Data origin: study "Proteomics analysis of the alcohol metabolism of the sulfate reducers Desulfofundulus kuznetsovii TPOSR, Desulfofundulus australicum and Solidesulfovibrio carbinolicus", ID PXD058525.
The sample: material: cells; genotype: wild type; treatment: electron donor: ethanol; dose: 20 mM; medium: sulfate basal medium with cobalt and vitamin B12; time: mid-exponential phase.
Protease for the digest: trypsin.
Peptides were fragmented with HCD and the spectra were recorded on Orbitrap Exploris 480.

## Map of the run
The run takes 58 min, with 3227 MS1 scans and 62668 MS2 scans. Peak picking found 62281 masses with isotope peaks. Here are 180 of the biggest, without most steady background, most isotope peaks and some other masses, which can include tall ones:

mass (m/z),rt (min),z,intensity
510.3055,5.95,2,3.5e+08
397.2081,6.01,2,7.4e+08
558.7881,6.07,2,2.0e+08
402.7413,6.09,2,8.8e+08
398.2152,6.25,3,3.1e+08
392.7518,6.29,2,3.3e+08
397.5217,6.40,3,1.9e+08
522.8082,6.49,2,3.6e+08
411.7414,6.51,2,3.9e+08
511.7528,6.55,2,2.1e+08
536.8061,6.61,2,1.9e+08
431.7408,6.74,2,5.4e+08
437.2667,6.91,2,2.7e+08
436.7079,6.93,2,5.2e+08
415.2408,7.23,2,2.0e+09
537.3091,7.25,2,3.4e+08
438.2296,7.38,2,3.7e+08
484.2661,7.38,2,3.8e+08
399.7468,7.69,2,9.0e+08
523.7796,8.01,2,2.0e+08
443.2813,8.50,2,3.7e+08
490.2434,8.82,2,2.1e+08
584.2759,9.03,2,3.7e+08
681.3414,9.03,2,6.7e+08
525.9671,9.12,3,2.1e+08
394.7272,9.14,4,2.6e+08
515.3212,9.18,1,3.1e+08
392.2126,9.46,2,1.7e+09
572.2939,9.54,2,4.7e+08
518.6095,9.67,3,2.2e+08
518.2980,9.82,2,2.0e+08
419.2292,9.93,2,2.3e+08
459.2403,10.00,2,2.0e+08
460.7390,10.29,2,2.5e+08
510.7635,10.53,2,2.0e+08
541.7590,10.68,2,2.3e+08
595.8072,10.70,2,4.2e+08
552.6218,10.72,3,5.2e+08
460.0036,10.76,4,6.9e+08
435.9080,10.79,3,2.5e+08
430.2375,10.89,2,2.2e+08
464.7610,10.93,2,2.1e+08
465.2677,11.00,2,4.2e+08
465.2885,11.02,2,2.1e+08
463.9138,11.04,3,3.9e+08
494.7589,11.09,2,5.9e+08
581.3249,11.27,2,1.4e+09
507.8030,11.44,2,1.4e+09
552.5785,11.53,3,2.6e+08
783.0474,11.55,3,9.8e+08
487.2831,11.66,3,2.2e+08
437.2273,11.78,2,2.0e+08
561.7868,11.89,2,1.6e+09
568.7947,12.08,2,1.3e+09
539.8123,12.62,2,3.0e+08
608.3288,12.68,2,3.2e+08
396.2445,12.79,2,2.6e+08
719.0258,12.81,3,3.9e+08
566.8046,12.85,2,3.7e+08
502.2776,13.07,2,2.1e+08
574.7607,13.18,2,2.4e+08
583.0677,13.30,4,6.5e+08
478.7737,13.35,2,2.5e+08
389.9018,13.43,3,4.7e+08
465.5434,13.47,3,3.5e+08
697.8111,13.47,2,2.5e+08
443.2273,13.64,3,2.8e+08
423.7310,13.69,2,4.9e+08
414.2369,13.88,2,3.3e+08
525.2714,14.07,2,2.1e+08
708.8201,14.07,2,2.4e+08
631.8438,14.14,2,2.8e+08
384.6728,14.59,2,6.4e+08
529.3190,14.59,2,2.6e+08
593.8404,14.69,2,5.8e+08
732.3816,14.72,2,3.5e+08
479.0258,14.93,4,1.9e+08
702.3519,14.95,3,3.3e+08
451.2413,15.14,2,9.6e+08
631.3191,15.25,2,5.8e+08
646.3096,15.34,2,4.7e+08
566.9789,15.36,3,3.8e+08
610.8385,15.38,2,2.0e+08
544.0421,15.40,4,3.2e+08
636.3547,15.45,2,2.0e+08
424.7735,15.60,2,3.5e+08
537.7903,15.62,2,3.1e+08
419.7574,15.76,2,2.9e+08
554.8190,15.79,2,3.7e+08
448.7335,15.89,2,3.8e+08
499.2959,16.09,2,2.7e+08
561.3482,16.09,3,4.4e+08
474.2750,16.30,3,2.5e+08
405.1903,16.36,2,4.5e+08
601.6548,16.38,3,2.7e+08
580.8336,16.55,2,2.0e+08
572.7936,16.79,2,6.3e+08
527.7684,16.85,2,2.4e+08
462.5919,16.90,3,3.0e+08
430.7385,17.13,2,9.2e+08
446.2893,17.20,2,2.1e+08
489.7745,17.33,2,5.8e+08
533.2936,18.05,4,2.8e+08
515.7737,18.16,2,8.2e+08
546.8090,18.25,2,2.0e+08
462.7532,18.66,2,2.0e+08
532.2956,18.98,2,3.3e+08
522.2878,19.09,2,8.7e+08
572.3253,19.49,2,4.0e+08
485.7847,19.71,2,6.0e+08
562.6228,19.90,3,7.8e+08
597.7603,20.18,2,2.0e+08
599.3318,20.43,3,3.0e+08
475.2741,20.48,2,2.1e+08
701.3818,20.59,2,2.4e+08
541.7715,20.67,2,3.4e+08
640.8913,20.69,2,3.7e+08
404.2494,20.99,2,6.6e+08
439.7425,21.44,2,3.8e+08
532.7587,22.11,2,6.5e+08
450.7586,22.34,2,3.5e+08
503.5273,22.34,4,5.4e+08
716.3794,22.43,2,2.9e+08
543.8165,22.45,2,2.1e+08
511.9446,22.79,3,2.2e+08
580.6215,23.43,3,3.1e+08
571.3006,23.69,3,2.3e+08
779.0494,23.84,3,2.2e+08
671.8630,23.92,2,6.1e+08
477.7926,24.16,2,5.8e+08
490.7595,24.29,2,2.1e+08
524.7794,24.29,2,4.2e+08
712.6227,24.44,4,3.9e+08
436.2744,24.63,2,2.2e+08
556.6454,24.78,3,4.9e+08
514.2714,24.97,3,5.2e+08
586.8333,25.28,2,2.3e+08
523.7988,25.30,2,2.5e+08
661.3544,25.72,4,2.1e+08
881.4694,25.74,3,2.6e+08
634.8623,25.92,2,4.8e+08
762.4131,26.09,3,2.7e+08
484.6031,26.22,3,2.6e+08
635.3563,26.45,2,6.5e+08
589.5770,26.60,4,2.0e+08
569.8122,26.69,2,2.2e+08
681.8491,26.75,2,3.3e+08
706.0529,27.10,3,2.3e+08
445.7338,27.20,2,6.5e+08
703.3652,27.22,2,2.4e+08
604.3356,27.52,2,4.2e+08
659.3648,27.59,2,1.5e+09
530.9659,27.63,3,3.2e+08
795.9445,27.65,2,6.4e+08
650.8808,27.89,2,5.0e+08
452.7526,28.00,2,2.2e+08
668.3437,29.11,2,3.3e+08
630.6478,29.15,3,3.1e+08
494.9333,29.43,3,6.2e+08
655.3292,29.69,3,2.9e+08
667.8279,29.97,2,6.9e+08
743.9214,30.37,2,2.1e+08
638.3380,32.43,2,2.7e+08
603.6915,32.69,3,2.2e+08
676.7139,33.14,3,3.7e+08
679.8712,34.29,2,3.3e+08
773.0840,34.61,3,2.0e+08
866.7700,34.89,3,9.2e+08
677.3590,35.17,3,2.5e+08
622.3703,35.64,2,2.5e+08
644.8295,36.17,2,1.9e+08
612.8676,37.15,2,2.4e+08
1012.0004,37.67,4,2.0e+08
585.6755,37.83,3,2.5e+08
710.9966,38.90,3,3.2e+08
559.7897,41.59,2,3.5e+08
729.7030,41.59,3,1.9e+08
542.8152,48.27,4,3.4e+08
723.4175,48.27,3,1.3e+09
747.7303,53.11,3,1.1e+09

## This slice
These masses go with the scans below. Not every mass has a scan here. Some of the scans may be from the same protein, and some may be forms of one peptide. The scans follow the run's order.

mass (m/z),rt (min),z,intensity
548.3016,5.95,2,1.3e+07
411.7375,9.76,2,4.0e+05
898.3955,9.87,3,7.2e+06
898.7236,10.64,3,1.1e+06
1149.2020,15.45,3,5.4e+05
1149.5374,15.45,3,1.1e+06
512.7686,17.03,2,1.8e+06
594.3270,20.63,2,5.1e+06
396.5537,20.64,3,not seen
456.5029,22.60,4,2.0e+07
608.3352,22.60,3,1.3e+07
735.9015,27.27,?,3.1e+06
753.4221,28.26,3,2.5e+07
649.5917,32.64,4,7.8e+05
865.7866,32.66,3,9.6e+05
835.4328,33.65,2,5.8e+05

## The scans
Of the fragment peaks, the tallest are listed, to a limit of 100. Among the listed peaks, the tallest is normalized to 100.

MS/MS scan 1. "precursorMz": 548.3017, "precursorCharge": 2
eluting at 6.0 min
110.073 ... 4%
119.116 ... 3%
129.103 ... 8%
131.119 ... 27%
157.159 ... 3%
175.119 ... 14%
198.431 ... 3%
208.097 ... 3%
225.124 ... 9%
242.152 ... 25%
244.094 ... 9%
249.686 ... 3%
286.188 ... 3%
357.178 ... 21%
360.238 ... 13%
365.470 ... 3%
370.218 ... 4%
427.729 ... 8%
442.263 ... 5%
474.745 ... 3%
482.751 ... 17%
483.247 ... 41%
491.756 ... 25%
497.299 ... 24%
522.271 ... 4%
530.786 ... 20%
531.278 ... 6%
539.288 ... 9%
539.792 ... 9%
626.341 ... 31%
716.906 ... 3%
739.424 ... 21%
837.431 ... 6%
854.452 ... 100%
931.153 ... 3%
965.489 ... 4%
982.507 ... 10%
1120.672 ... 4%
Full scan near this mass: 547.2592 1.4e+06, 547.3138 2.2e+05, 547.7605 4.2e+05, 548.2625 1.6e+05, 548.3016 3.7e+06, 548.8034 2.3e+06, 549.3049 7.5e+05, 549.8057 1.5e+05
Marked peaks:
mz,ion
175.119,y1
360.238,y3
497.299,y4
626.341,y5
739.424,y6
370.218,y6^2
854.452,y7
427.729,y7^2
982.507,y8
491.756,y8^2
242.152,b2
357.178,b3
286.188,y2-NH3
837.431,y7-NH3
965.489,y8-NH3
482.751,y8-H2O^2
483.247,y8-NH3^2
225.124,b2-NH3
539.288,precursor-H2O^2
539.792,precursor-NH3^2
244.094,int(QD)
110.073,imm H
Proposed peptide: LQDIEHGKR (99%)

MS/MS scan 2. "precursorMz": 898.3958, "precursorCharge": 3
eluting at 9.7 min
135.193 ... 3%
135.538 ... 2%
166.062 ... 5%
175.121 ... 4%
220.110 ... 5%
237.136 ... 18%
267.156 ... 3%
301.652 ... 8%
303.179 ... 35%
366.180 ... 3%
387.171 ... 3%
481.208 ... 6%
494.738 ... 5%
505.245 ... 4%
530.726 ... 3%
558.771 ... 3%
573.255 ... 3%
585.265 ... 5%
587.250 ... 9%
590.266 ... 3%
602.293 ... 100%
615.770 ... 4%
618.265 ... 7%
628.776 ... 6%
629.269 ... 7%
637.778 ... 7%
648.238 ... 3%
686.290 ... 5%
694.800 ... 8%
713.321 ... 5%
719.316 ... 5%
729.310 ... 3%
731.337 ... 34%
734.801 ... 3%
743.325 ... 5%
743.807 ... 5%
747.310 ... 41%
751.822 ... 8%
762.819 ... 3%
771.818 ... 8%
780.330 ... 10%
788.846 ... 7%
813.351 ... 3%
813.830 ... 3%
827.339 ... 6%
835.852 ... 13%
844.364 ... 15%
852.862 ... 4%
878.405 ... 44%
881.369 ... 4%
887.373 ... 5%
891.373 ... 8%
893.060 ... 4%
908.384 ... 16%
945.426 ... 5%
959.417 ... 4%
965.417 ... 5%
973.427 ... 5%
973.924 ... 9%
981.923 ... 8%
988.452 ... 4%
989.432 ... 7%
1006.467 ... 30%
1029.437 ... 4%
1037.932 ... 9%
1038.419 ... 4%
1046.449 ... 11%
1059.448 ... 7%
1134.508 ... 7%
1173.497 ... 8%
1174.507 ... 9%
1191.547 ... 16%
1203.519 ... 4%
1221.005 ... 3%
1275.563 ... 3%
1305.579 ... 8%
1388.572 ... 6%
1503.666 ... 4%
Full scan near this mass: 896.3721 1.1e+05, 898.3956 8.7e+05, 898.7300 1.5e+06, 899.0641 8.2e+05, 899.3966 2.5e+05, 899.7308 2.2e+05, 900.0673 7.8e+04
Marked peaks:
mz,ion
175.121,y1
303.179,y2
505.245,y4
602.293,y5
301.652,y5^2
731.337,y6
878.405,y7
1006.467,y8
1191.547,y10
1305.579,y11
237.136,b2
366.180,b3
481.208,b4
618.265,b5
747.310,b6
844.364,b7
1059.448,b9
1173.497,b10
587.250,b10^2
637.778,b11^2
694.800,b12^2
751.822,b13^2
780.330,b14^2
908.384,b16^2
981.923,b17^2
1046.449,b18^2
585.265,y5-NH3
713.321,y6-H2O
988.452,y8-H2O
989.432,y8-NH3
494.738,y8-H2O^2
1174.507,y10-NH3
1503.666,y13-NH3
965.417,y17-NH3^2
628.776,b11-H2O^2
629.269,b11-NH3^2
686.290,b12-NH3^2
771.818,b14-NH3^2
835.852,b15-NH3^2
1037.932,b18-NH3^2
719.316,a6
Proposed peptide: VHEDHEPTNNTNNGQQFEPSDQR (99%)

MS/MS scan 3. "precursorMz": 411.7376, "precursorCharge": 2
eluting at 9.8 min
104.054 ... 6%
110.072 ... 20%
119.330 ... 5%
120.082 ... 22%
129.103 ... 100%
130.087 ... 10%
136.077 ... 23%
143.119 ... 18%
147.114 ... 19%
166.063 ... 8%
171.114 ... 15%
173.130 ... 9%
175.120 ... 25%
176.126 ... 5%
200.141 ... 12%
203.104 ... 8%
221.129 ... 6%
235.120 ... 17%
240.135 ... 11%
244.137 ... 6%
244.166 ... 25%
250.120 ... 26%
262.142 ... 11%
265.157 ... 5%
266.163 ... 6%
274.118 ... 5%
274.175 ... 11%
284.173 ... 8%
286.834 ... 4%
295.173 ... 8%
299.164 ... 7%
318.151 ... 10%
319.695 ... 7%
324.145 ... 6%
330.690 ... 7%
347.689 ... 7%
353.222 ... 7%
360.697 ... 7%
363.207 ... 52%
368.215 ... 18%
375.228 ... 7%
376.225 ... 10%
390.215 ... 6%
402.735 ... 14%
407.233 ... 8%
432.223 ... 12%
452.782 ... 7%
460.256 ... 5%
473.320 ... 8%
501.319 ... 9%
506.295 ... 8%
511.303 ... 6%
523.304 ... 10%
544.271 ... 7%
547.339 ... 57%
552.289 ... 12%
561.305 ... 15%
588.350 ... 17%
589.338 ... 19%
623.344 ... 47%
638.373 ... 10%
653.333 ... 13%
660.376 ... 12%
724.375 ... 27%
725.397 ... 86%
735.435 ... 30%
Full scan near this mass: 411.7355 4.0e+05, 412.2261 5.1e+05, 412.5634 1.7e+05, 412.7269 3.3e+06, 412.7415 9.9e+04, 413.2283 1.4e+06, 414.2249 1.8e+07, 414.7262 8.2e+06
Marked peaks: no ion series assigned
Proposed peptide: no reliable match

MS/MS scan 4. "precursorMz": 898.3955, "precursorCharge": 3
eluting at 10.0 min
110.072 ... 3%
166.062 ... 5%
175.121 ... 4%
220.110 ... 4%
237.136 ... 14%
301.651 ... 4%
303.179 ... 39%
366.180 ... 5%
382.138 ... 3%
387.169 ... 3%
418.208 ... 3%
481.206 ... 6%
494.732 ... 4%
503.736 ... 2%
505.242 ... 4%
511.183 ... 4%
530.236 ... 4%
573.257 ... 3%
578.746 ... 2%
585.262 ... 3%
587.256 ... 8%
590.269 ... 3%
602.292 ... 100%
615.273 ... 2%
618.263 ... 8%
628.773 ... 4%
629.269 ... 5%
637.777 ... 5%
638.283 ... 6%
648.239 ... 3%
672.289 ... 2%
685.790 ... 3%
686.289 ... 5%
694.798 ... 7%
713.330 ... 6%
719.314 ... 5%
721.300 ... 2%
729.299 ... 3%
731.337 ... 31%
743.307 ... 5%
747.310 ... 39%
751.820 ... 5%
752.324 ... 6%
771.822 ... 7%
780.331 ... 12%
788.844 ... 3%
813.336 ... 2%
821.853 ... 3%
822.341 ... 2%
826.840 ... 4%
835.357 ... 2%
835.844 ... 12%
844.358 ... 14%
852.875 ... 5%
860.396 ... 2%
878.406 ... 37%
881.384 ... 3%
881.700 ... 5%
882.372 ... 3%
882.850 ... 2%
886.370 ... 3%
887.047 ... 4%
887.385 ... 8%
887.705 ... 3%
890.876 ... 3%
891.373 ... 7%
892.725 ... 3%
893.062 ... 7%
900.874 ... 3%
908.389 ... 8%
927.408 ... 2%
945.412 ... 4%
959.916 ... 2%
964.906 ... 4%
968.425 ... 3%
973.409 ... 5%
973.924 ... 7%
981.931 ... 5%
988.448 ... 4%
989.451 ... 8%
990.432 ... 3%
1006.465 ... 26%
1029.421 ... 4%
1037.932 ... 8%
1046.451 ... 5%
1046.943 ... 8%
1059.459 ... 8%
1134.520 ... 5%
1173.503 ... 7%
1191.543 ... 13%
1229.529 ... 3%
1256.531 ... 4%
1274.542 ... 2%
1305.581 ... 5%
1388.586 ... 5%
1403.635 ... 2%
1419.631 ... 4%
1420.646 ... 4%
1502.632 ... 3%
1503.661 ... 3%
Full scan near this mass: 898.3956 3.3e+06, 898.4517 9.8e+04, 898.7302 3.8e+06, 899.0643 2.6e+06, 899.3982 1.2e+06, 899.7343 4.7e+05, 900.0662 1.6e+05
Same precursor as scan 2 and at about the same time. Shared peaks include scan 2's y4, y5, y5^2, y6, y7, y8, y10 and y11.
Marked peaks:
mz,ion
175.121,y1
303.179,y2
418.208,y3
505.242,y4
602.292,y5
301.651,y5^2
731.337,y6
878.406,y7
1006.465,y8
503.736,y8^2
1134.520,y9
1191.543,y10
1305.581,y11
1419.631,y12
237.136,b2
366.180,b3
481.206,b4
618.263,b5
747.310,b6
844.358,b7
945.412,b8
1059.459,b9
530.236,b9^2
1173.503,b10
587.256,b10^2
1274.542,b11
637.777,b11^2
1388.586,b12
694.798,b12^2
1502.632,b13
751.820,b13^2
780.331,b14^2
908.389,b16^2
981.931,b17^2
1046.451,b18^2
585.262,y5-NH3
713.330,y6-H2O
860.396,y7-H2O
988.448,y8-H2O
494.732,y8-H2O^2
1503.661,y13-NH3
752.324,y13-NH3^2
729.299,b6-H2O
927.408,b8-H2O
578.746,b10-NH3^2
1256.531,b11-H2O
628.773,b11-H2O^2
629.269,b11-NH3^2
685.790,b12-H2O^2
686.289,b12-NH3^2
743.307,b13-NH3^2
771.822,b14-NH3^2
835.357,b15-H2O^2
835.844,b15-NH3^2
973.409,b17-NH3^2
1037.932,b18-NH3^2
590.269,a5
719.314,a6
892.725,precursor-NH3^3
382.138,int(HED)
511.183,int(EDHE)
110.072,imm H
638.283,b11^2 iso1
893.062,precursor-NH3^3 iso1
1420.646,y12 iso1
Proposed peptide: VHEDHEPTNNTNNGQQFEPSDQR (99%)

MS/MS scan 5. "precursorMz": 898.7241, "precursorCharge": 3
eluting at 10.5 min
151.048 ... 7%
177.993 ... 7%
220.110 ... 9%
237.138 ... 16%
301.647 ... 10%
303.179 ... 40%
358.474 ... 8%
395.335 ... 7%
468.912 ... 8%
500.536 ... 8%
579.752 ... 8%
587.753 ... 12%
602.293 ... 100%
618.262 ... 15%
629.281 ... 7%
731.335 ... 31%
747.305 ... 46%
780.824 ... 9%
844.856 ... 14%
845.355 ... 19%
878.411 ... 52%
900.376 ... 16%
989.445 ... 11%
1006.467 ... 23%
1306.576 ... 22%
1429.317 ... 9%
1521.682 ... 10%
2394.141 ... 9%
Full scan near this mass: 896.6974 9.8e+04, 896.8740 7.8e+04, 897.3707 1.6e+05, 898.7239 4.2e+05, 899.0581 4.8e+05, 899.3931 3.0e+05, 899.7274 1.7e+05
Relative to scan 2, the neutral mass is about 0.98 Da heavier. Shared peaks include that scan's b5, b6, y2, y5, y5^2, y6, y7 and y8. Moved by the same mass, divided by the ion's charge: that scan's b14^2 to 780.824, y11 to 1306.576.
Marked peaks:
mz,ion
303.179,y2
602.293,y5
301.647,y5^2
731.335,y6
878.411,y7
1006.467,y8
1306.576,y11
1521.682,y13
237.138,b2
618.262,b5
747.305,b6
780.824,b14^2
844.856,b15^2
989.445,y8-NH3
900.376,b16-NH3^2
845.355,b15^2 iso1
Proposed peptide: VHEDHEPTNNTNN(+0.98)GQQFEPSDQR (80%) or VHEDHEPTNN(+0.98)TNNGQQFEPSDQR (5%)

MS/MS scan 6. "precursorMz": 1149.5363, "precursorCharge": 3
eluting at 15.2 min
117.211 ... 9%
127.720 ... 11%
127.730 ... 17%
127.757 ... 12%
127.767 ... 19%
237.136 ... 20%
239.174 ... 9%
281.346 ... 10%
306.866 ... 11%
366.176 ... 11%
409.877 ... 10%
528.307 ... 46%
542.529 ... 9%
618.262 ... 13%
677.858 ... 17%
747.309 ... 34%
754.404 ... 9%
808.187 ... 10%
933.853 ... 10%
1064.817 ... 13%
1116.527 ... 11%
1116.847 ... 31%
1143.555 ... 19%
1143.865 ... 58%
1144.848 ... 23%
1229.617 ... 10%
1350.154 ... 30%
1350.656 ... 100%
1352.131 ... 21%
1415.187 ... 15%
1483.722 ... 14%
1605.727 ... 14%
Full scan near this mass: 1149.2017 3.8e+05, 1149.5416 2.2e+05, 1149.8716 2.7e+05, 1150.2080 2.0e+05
Marked peaks:
mz,ion
528.307,y9^2
677.858,y12^2
1483.722,y13
1350.656,y24^2
1605.727,y28^2
237.136,b2
366.176,b3
618.262,b5
747.309,b6
754.404,y7-NH3
1143.865,precursor-NH3^3
Proposed peptide: VHEDHEPTNNTNN(+0.98)GQQFEPSDQRSPAEVIR (30%) or VHEDHEPTN(+0.98)NTNNGQQFEPSDQRSPAEVIR (5%) or VHEDHEPTNN(+0.98)TNNGQQFEPSDQRSPAEVIR (5%) or VHEDHEPTNNTN(+0.98)NGQQFEPSDQRSPAEVIR (5%)

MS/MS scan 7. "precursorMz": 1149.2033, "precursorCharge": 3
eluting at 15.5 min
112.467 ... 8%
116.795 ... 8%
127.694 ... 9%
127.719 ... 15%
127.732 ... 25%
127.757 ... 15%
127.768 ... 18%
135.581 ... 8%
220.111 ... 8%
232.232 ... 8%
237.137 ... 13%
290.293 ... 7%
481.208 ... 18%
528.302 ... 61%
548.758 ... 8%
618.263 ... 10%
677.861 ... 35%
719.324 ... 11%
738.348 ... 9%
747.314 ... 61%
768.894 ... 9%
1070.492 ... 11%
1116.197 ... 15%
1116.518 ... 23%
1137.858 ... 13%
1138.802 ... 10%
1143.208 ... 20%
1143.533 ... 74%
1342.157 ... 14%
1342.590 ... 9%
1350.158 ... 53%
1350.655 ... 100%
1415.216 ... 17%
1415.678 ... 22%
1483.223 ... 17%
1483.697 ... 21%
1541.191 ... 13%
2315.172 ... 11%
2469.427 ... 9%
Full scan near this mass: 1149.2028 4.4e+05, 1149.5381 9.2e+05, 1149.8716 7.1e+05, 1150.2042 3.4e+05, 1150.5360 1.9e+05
Against scan 2, this peptide measures about 752.42 Da heavier. The peaks in common include scan 2's b2, b4, b5 and b6. Shifted by that mass, divided by the ion's charge: that scan's y5^2 to 677.861 (y12^2 here).
Marked peaks:
mz,ion
528.302,y9^2
677.861,y12^2
1350.158,y24^2
1483.223,y26^2
1070.492,y28^3
237.137,b2
481.208,b4
618.263,b5
747.314,b6
1143.208,precursor-H2O^3
1143.533,precursor-NH3^3
1350.655,y24^2 iso1
Proposed peptide: VHEDHEPTNNTNNGQQFEPSDQRSPAEVIR (60%)

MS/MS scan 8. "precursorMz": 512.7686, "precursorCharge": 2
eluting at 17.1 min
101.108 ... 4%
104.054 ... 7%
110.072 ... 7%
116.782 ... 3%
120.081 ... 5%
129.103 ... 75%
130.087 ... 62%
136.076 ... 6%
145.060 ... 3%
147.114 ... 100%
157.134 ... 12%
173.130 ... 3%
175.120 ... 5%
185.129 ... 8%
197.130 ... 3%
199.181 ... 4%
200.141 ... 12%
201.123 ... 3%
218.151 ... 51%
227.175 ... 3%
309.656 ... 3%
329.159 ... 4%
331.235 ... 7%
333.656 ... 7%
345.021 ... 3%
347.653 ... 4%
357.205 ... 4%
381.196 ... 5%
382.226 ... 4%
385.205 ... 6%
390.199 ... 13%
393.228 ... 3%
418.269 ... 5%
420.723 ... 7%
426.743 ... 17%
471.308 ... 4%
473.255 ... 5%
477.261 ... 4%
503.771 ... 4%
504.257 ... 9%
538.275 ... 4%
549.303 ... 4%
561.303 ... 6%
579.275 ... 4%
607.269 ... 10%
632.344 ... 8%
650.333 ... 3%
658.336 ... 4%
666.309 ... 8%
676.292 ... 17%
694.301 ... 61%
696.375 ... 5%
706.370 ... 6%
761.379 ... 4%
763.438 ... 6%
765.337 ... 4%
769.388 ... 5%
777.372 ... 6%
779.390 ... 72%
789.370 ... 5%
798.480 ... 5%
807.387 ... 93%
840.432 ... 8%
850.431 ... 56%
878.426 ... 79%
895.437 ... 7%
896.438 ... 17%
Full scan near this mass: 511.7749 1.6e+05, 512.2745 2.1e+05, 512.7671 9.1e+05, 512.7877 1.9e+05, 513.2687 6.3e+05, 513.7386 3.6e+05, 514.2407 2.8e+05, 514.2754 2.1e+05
Marked peaks:
mz,ion
147.114,y1
218.151,y2
331.235,y3
418.269,y4
549.303,y5
696.375,y6
426.743,y7^2
329.159,b3
607.269,b5
694.301,b6
347.653,b6^2
807.387,b7
878.426,b8
129.103,y1-H2O
130.087,y1-NH3
200.141,y2-H2O
201.123,y2-NH3
676.292,b6-H2O
789.370,b7-H2O
145.060,a2
579.275,a5
666.309,a6
779.390,a7
850.431,a8
503.771,precursor-H2O^2
504.257,precursor-NH3^2
157.134,int(LA-CO)
185.129,int(LA)
101.108,imm K
104.054,imm M
120.081,imm F
Proposed peptide: GDRFMSLAK (99%)

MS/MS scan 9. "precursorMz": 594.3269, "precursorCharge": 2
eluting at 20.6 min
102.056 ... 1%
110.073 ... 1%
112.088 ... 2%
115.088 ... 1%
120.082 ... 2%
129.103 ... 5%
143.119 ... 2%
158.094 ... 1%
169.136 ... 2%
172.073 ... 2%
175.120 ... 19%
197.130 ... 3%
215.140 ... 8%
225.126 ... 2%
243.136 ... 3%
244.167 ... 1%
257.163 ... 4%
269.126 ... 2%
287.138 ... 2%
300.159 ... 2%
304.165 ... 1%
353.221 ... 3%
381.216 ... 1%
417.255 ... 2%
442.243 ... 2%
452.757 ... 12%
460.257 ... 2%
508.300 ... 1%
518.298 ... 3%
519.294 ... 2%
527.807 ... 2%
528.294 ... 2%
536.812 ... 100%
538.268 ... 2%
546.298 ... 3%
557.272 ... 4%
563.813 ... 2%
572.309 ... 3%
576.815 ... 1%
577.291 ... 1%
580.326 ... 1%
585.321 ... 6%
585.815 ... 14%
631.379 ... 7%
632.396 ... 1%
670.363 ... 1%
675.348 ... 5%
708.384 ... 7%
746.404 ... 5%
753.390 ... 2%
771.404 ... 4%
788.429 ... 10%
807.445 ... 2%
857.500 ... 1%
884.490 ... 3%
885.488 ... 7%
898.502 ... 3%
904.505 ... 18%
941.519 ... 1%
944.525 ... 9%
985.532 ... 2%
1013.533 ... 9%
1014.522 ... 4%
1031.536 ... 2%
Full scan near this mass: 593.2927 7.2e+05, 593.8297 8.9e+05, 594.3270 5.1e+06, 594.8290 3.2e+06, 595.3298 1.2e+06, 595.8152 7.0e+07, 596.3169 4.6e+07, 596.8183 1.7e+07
Marked peaks:
mz,ion
175.120,y1
304.165,y2
518.298,y4
631.379,y5
746.404,y6
508.300,y8^2
536.812,y9^2
442.243,b4
557.272,b5
670.363,b6
771.404,b7
884.490,b8
1013.533,b9
158.094,y1-NH3
287.138,y2-NH3
885.488,y7-NH3
527.807,y9-H2O^2
528.294,y9-NH3^2
753.390,b7-H2O
985.532,a9
585.321,precursor-H2O^2
585.815,precursor-NH3^2
197.130,int(LT-H2O)
215.140,int(LT)
102.056,imm E
112.088,imm R-NH3
Proposed peptide: DGIRDLTIER (99%)
Apparently also in the isolation window: EIGVLESQGVR/2 at m/z 593.83, with b2 243.136, b3 300.159, y6 675.348, y7 788.429, y9 944.525

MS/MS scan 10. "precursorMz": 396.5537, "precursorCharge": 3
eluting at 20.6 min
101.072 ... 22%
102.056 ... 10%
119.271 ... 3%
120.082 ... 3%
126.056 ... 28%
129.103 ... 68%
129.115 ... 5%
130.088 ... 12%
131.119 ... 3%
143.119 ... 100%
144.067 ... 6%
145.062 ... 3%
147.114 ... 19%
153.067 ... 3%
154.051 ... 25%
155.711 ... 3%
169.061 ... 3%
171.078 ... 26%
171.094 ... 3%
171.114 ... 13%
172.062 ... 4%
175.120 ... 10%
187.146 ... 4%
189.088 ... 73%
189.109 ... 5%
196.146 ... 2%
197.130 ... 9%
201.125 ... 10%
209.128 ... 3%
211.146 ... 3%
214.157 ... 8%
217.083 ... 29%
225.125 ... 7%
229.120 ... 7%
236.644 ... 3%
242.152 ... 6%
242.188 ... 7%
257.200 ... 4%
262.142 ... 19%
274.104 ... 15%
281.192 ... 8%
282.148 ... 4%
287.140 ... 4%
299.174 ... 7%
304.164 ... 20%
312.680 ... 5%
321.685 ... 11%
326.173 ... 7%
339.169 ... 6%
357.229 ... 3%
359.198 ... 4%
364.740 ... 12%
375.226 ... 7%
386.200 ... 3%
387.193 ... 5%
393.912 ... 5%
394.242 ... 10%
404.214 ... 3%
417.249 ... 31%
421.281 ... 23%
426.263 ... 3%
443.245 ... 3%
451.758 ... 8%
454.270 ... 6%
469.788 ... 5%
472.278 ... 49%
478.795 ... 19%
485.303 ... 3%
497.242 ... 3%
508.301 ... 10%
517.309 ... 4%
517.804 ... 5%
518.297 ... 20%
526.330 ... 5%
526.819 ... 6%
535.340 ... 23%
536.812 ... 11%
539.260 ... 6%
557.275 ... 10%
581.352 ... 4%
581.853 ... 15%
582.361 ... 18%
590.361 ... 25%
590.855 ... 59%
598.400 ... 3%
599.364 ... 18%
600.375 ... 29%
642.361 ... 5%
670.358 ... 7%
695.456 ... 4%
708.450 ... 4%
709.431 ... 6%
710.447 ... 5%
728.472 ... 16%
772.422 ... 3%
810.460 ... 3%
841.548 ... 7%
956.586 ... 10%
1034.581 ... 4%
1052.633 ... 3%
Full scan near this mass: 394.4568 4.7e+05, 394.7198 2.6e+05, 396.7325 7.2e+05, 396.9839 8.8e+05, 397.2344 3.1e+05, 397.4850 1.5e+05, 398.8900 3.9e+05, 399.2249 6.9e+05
The same neutral mass as scan 9, at another charge and at about the same time. Recurring here: scan 9's b5, b6, y1, y2, y4, y8^2 and y9^2.
Marked peaks:
mz,ion
175.120,y1
304.164,y2
417.249,y3
209.128,y3^2
518.297,y4
451.758,y7^2
508.301,y8^2
536.812,y9^2
557.275,b5
670.358,b6
386.200,b7^2
287.140,y2-NH3
443.245,y7-NH3^2
539.260,b5-H2O
145.062,a2
642.361,a6
102.056,imm E
129.115,imm R
Proposed peptide: DGIRDLTIER (90%)
Apparently also in the isolation window: SEGLQLDLKKPLDK/4 at m/z 396.73, with y1 147.114, b2 217.083, y2 262.142, b3 274.104, y3 375.226, b4 387.193, y4 472.278, y5 600.375, y6 728.472, y8 956.586

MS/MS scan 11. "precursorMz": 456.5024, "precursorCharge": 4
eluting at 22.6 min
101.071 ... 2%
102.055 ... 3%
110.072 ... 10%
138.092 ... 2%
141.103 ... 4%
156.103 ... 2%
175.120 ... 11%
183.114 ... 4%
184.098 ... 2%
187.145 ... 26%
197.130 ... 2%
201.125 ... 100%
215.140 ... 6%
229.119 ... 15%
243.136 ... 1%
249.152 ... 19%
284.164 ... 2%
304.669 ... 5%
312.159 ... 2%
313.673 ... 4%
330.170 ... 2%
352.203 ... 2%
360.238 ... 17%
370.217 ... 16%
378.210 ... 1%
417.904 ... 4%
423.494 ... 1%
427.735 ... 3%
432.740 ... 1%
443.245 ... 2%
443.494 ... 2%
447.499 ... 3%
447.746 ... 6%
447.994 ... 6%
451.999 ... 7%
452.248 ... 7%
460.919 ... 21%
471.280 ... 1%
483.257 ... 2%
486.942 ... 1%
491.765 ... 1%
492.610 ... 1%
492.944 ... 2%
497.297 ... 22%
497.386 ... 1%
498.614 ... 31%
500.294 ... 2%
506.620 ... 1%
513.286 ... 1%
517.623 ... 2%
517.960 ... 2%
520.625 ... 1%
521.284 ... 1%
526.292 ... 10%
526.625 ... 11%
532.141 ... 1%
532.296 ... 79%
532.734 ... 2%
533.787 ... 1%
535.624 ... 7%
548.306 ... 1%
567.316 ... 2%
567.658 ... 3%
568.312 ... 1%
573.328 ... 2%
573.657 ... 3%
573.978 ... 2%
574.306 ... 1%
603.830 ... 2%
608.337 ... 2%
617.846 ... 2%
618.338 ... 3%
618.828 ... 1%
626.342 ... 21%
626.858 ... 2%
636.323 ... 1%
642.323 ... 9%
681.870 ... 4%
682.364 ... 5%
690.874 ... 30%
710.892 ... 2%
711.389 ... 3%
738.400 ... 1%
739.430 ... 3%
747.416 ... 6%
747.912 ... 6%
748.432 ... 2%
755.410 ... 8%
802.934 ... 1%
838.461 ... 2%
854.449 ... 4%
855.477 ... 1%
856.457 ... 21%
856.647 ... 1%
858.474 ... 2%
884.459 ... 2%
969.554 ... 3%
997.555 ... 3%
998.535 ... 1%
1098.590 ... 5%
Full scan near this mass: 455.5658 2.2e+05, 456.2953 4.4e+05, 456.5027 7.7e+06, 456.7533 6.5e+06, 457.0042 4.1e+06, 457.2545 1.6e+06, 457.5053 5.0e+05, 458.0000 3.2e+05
Against scan 1, the neutral mass is about 727.39 Da heavier. Recurring here: that scan's y1, y3, y4, y5, y6, y6^2, y7 and y8^2.
Marked peaks:
mz,ion
175.120,y1
360.238,y3
497.297,y4
249.152,y4^2
626.342,y5
313.673,y5^2
739.430,y6
370.217,y6^2
854.449,y7
491.765,y8^2
548.306,y9^2
417.904,y10^3
690.874,y11^2
460.919,y11^3
747.416,y12^2
498.614,y12^3
532.296,y13^3
229.119,b2
330.170,b3
304.669,y5-H2O^2
681.870,y11-H2O^2
682.364,y11-NH3^2
312.159,b3-H2O
533.787,b9-H2O^2
201.125,a2
451.999,precursor-H2O^4
452.248,precursor-NH3^4
608.337,precursor^3
187.145,int(LT-CO)
197.130,int(LT-H2O)
215.140,int(LT)
243.136,int(IE)
101.071,imm Q
102.055,imm E
110.072,imm H
747.912,y12^2 iso1
Proposed peptide: DLTIERLQDIEHGKR (99%)

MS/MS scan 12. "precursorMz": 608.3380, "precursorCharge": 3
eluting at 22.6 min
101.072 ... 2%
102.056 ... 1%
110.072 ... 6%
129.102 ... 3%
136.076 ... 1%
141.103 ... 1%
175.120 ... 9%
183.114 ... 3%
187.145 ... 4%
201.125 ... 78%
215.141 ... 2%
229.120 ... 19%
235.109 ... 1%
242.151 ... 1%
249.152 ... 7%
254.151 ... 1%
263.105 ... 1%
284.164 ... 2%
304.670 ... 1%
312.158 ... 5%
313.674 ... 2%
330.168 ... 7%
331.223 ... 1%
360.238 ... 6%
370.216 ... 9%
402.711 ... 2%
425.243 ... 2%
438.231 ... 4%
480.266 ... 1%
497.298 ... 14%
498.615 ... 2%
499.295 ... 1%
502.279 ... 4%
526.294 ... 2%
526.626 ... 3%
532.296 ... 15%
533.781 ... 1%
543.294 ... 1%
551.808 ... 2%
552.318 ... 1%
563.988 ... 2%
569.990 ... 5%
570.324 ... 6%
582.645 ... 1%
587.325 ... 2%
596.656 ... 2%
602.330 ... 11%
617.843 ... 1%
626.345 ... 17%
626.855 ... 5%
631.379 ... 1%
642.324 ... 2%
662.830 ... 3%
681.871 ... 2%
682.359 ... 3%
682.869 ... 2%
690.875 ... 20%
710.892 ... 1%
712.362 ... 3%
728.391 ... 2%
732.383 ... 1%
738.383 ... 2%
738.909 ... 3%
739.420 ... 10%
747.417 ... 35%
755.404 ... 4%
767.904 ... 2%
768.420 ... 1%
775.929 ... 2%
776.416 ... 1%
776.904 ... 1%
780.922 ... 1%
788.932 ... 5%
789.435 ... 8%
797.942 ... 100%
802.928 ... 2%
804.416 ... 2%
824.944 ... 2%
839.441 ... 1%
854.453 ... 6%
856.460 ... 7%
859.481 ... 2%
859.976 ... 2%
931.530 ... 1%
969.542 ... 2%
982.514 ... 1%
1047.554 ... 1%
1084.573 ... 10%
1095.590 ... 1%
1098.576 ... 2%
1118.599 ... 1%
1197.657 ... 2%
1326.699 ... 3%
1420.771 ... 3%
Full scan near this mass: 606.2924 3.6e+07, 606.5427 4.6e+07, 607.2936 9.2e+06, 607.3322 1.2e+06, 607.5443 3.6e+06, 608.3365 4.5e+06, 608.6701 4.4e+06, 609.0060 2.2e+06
The same neutral mass as scan 11, in a different charge state and at about the same time. Shared peaks include that scan's y5^2, y6, y6^2, y7, y11^2, y12^2, y12^3 and y13^3.
Marked peaks:
mz,ion
175.120,y1
360.238,y3
497.298,y4
249.152,y4^2
626.345,y5
313.674,y5^2
739.420,y6
370.216,y6^2
854.453,y7
982.514,y8
1095.590,y9
690.875,y11^2
747.417,y12^2
498.615,y12^3
797.942,y13^2
532.296,y13^3
569.990,y14^3
229.120,b2
330.168,b3
728.391,b6
969.542,b8
1084.573,b9
1197.657,b10
1326.699,b11
732.383,b12^2
824.944,b14^2
480.266,y4-NH3
304.670,y5-H2O^2
617.843,y10-NH3^2
681.871,y11-H2O^2
682.359,y11-NH3^2
738.909,y12-NH3^2
788.932,y13-H2O^2
789.435,y13-NH3^2
312.158,b3-H2O
425.243,b4-H2O
533.781,b9-H2O^2
201.125,a2
602.330,precursor-H2O^3
187.145,int(LT-CO)
215.141,int(LT)
242.151,int(LQ)
101.072,imm Q
102.056,imm E
110.072,imm H
570.324,y14^3 iso1
Proposed peptide: DLTIERLQDIEHGKR (90%)

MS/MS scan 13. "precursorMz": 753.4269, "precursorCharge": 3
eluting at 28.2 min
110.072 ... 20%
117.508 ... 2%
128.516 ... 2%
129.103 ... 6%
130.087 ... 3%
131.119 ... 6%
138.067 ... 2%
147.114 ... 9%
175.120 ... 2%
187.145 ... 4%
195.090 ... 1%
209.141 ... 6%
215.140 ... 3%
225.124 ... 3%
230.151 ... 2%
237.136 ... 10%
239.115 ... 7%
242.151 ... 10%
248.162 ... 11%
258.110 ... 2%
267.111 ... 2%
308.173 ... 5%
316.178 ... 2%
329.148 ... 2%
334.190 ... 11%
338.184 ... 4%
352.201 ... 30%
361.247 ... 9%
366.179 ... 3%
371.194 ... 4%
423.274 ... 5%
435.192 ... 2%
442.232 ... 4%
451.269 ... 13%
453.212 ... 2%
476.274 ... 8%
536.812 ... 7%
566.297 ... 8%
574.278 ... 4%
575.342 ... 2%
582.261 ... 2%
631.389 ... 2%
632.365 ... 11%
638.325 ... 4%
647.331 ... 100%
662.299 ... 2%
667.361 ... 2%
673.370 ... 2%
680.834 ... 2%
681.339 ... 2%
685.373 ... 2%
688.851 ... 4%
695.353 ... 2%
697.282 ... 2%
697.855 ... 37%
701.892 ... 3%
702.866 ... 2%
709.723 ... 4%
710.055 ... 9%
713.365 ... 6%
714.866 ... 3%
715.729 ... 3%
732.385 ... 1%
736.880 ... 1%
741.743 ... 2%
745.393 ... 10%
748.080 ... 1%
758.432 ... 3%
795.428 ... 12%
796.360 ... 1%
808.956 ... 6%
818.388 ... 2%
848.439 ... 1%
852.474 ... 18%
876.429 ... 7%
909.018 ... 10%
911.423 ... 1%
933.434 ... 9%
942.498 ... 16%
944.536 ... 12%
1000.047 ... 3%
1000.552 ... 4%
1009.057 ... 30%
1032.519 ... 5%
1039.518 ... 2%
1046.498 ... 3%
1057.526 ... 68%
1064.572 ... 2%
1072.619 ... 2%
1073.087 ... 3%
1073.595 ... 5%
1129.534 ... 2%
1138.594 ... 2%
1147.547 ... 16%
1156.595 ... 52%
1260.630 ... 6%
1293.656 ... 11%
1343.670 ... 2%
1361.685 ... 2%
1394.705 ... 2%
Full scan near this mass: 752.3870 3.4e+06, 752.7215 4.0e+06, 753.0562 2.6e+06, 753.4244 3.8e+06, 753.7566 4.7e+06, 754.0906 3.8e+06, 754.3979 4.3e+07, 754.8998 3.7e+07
Marked peaks:
mz,ion
175.120,y1
1072.619,y9
536.812,y9^2
701.892,y12^2
758.432,y13^2
808.956,y14^2
852.474,y15^2
909.018,y16^2
944.536,y17^2
1009.057,y18^2
1073.087,y19^2
715.729,y19^3
242.151,b2
371.194,b3
442.232,b4
1000.047,y18-H2O^2
1000.552,y18-NH3^2
1064.572,y19-NH3^2
225.124,b2-NH3
1073.595,y19^2 iso1
Proposed peptide: IQEALSTISKDGIRDLTIER (90%)
Apparently also in the isolation window: ITHVDFYGVDLTK/2 at m/z 754.40, with y1 147.114, b2 215.140, y2 248.162, b3 352.201, y3 361.247, b4 451.269, y4 476.274, b5 566.297, y5 575.342, y6 632.365, b6 713.365, y7 795.428, b7 876.429, y8 942.498, b9 1032.519, y9 1057.526, b10 1147.547, y10 1156.595, b11 1260.630, y11 1293.656, b12 1361.685, y12 1394.705

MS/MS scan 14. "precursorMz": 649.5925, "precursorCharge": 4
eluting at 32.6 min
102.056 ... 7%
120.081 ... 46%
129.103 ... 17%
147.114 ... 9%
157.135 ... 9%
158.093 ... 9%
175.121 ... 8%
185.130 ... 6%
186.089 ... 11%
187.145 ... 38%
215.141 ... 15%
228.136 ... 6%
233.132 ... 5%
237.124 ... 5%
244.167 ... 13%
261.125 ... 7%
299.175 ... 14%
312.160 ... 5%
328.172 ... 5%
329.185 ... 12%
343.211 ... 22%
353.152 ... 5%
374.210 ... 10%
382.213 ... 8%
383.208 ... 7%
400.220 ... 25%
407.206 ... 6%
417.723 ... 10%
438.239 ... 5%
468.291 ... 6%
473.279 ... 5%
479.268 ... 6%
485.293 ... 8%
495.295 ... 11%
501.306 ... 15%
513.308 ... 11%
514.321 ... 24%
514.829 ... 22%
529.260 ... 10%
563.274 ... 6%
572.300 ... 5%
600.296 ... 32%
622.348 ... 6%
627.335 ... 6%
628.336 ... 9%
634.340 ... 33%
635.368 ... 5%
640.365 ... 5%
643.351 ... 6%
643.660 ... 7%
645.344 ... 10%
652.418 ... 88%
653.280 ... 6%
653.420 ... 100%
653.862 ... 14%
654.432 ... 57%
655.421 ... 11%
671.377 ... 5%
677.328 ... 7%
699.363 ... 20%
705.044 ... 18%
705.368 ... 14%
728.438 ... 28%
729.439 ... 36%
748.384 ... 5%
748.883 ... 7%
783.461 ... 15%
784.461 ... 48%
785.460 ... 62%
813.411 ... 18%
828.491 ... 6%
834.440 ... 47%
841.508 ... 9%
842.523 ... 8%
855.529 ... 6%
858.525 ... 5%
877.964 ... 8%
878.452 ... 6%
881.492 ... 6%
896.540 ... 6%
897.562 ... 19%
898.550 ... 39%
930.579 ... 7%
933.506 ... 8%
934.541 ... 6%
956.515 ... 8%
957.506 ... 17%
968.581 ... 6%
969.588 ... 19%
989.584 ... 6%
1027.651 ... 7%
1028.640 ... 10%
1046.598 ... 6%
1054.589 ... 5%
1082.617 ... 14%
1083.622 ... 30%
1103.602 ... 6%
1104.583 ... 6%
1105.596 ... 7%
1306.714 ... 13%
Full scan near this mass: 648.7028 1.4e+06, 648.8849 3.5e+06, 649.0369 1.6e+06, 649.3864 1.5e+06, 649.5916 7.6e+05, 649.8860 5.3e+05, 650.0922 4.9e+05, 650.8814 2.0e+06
Marked peaks:
mz,ion
147.114,y1
622.348,y5
834.440,y7
417.723,y7^2
933.506,y8
1046.598,y9
1306.714,y11
653.862,y11^2
529.260,b5
600.296,b6
699.363,b7
813.411,b8
407.206,b8^2
129.103,y1-H2O
635.368,b7-CH4SO
563.274,b11-NH3^2
572.300,a6
645.344,precursor-NH3^4
102.056,imm E
120.081,imm F
Proposed peptide: M(+15.99)RPAGAVNLDTFPYLVPDEAFKK (90%)
Apparently also in the isolation window: TLNALMPLVPAR/2 at m/z 648.38, with y1 175.121, b2 215.141, b3 329.185, y3 343.211, b4 400.220, b5 513.308, y6 652.418, y7 783.461, y8 896.540

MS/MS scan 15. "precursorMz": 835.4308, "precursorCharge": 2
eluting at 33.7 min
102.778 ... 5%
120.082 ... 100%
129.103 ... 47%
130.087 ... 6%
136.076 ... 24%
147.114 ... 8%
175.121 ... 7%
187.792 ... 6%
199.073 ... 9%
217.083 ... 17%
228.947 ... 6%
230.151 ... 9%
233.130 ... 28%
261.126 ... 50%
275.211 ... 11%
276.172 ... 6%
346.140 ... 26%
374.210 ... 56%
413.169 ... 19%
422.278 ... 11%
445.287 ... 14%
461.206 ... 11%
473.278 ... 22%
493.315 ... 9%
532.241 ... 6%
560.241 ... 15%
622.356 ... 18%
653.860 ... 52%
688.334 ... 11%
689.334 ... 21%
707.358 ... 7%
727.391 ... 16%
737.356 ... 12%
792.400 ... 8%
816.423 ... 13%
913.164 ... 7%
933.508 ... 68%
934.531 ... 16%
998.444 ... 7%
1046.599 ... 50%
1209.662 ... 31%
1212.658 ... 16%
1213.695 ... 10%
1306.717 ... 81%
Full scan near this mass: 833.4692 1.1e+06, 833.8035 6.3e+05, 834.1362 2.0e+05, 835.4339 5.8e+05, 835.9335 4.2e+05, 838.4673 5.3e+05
Against scan 14, this peptide measures about 925.49 Da lighter. The peaks in common include scan 14's y1, y5, y8, y9, y11 and y11^2.
Marked peaks:
mz,ion
147.114,y1
275.211,y2
422.278,y3
493.315,y4
622.356,y5
933.508,y8
1046.599,y9
1209.662,y10
1306.717,y11
653.860,y11^2
727.391,y12^2
217.083,b2
461.206,b4
737.356,b6
129.103,y1-H2O
130.087,y1-NH3
816.423,y7-H2O
199.073,b2-H2O
346.140,b3-H2O
233.130,int(PY-CO)
261.126,int(PY)
276.172,int(FK)
374.210,int(PYL)
413.169,int(PDEA)
473.278,int(PYLV)
560.241,int(PDEAF)
688.334,int(PDEAFK)
120.082,imm F
136.076,imm Y
Proposed peptide: DTFPYLVPDEAFKK (99%)

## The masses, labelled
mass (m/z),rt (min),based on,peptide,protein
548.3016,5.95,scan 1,LQDIEHGKR,[FeFe] hydrogenase H-cluster radical SAM maturase HydG (A0A4P6HZ97)
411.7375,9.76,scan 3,no label,-
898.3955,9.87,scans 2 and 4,VHEDHEPTNNTNNGQQFEPSDQR,[FeFe] hydrogenase H-cluster radical SAM maturase HydG (A0A4P6HZ97)
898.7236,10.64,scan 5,VHEDHEPTNNTNN(+0.98)GQQFEPSDQR (site uncertain),[FeFe] hydrogenase H-cluster radical SAM maturase HydG (A0A4P6HZ97)
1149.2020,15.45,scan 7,VHEDHEPTNNTNNGQQFEPSDQRSPAEVIR (uncertain),"[FeFe] hydrogenase H-cluster radical SAM maturase HydG (A0A4P6HZ97), if the peptide is right"
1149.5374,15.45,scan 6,VHEDHEPTNNTNN(+0.98)GQQFEPSDQRSPAEVIR (only a guess),"[FeFe] hydrogenase H-cluster radical SAM maturase HydG (A0A4P6HZ97), if the peptide is right"
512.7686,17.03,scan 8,GDRFMSLAK,[FeFe] hydrogenase H-cluster radical SAM maturase HydG (A0A4P6HZ97)
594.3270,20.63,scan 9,DGIRDLTIER,[FeFe] hydrogenase H-cluster radical SAM maturase HydG (A0A4P6HZ97)
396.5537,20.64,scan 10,DGIRDLTIER,[FeFe] hydrogenase H-cluster radical SAM maturase HydG (A0A4P6HZ97)
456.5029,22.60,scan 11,DLTIERLQDIEHGKR,[FeFe] hydrogenase H-cluster radical SAM maturase HydG (A0A4P6HZ97)
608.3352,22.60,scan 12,DLTIERLQDIEHGKR,[FeFe] hydrogenase H-cluster radical SAM maturase HydG (A0A4P6HZ97)
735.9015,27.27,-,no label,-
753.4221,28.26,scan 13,IQEALSTISKDGIRDLTIER,[FeFe] hydrogenase H-cluster radical SAM maturase HydG (A0A4P6HZ97)
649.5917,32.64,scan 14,M(+15.99)RPAGAVNLDTFPYLVPDEAFKK,[FeFe] hydrogenase H-cluster radical SAM maturase HydG (A0A4P6HZ97)
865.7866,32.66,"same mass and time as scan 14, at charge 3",M(+15.99)RPAGAVNLDTFPYLVPDEAFKK,[FeFe] hydrogenase H-cluster radical SAM maturase HydG (A0A4P6HZ97)
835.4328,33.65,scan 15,DTFPYLVPDEAFKK,[FeFe] hydrogenase H-cluster radical SAM maturase HydG (A0A4P6HZ97)

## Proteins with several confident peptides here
- Scans 1, 2, 4, 5, 8, 9, 10, 11, 12, 13, 14 and 15: 8 peptides of [FeFe] hydrogenase H-cluster radical SAM maturase HydG (C3Y92_05405, A0A4P6HZ97, Solidesulfovibrio carbinolicus). These scans cover residues 279-301, 351-373, 402-410 and 446-474 of its 478 residues. Scans 6 and 7 may belong here too.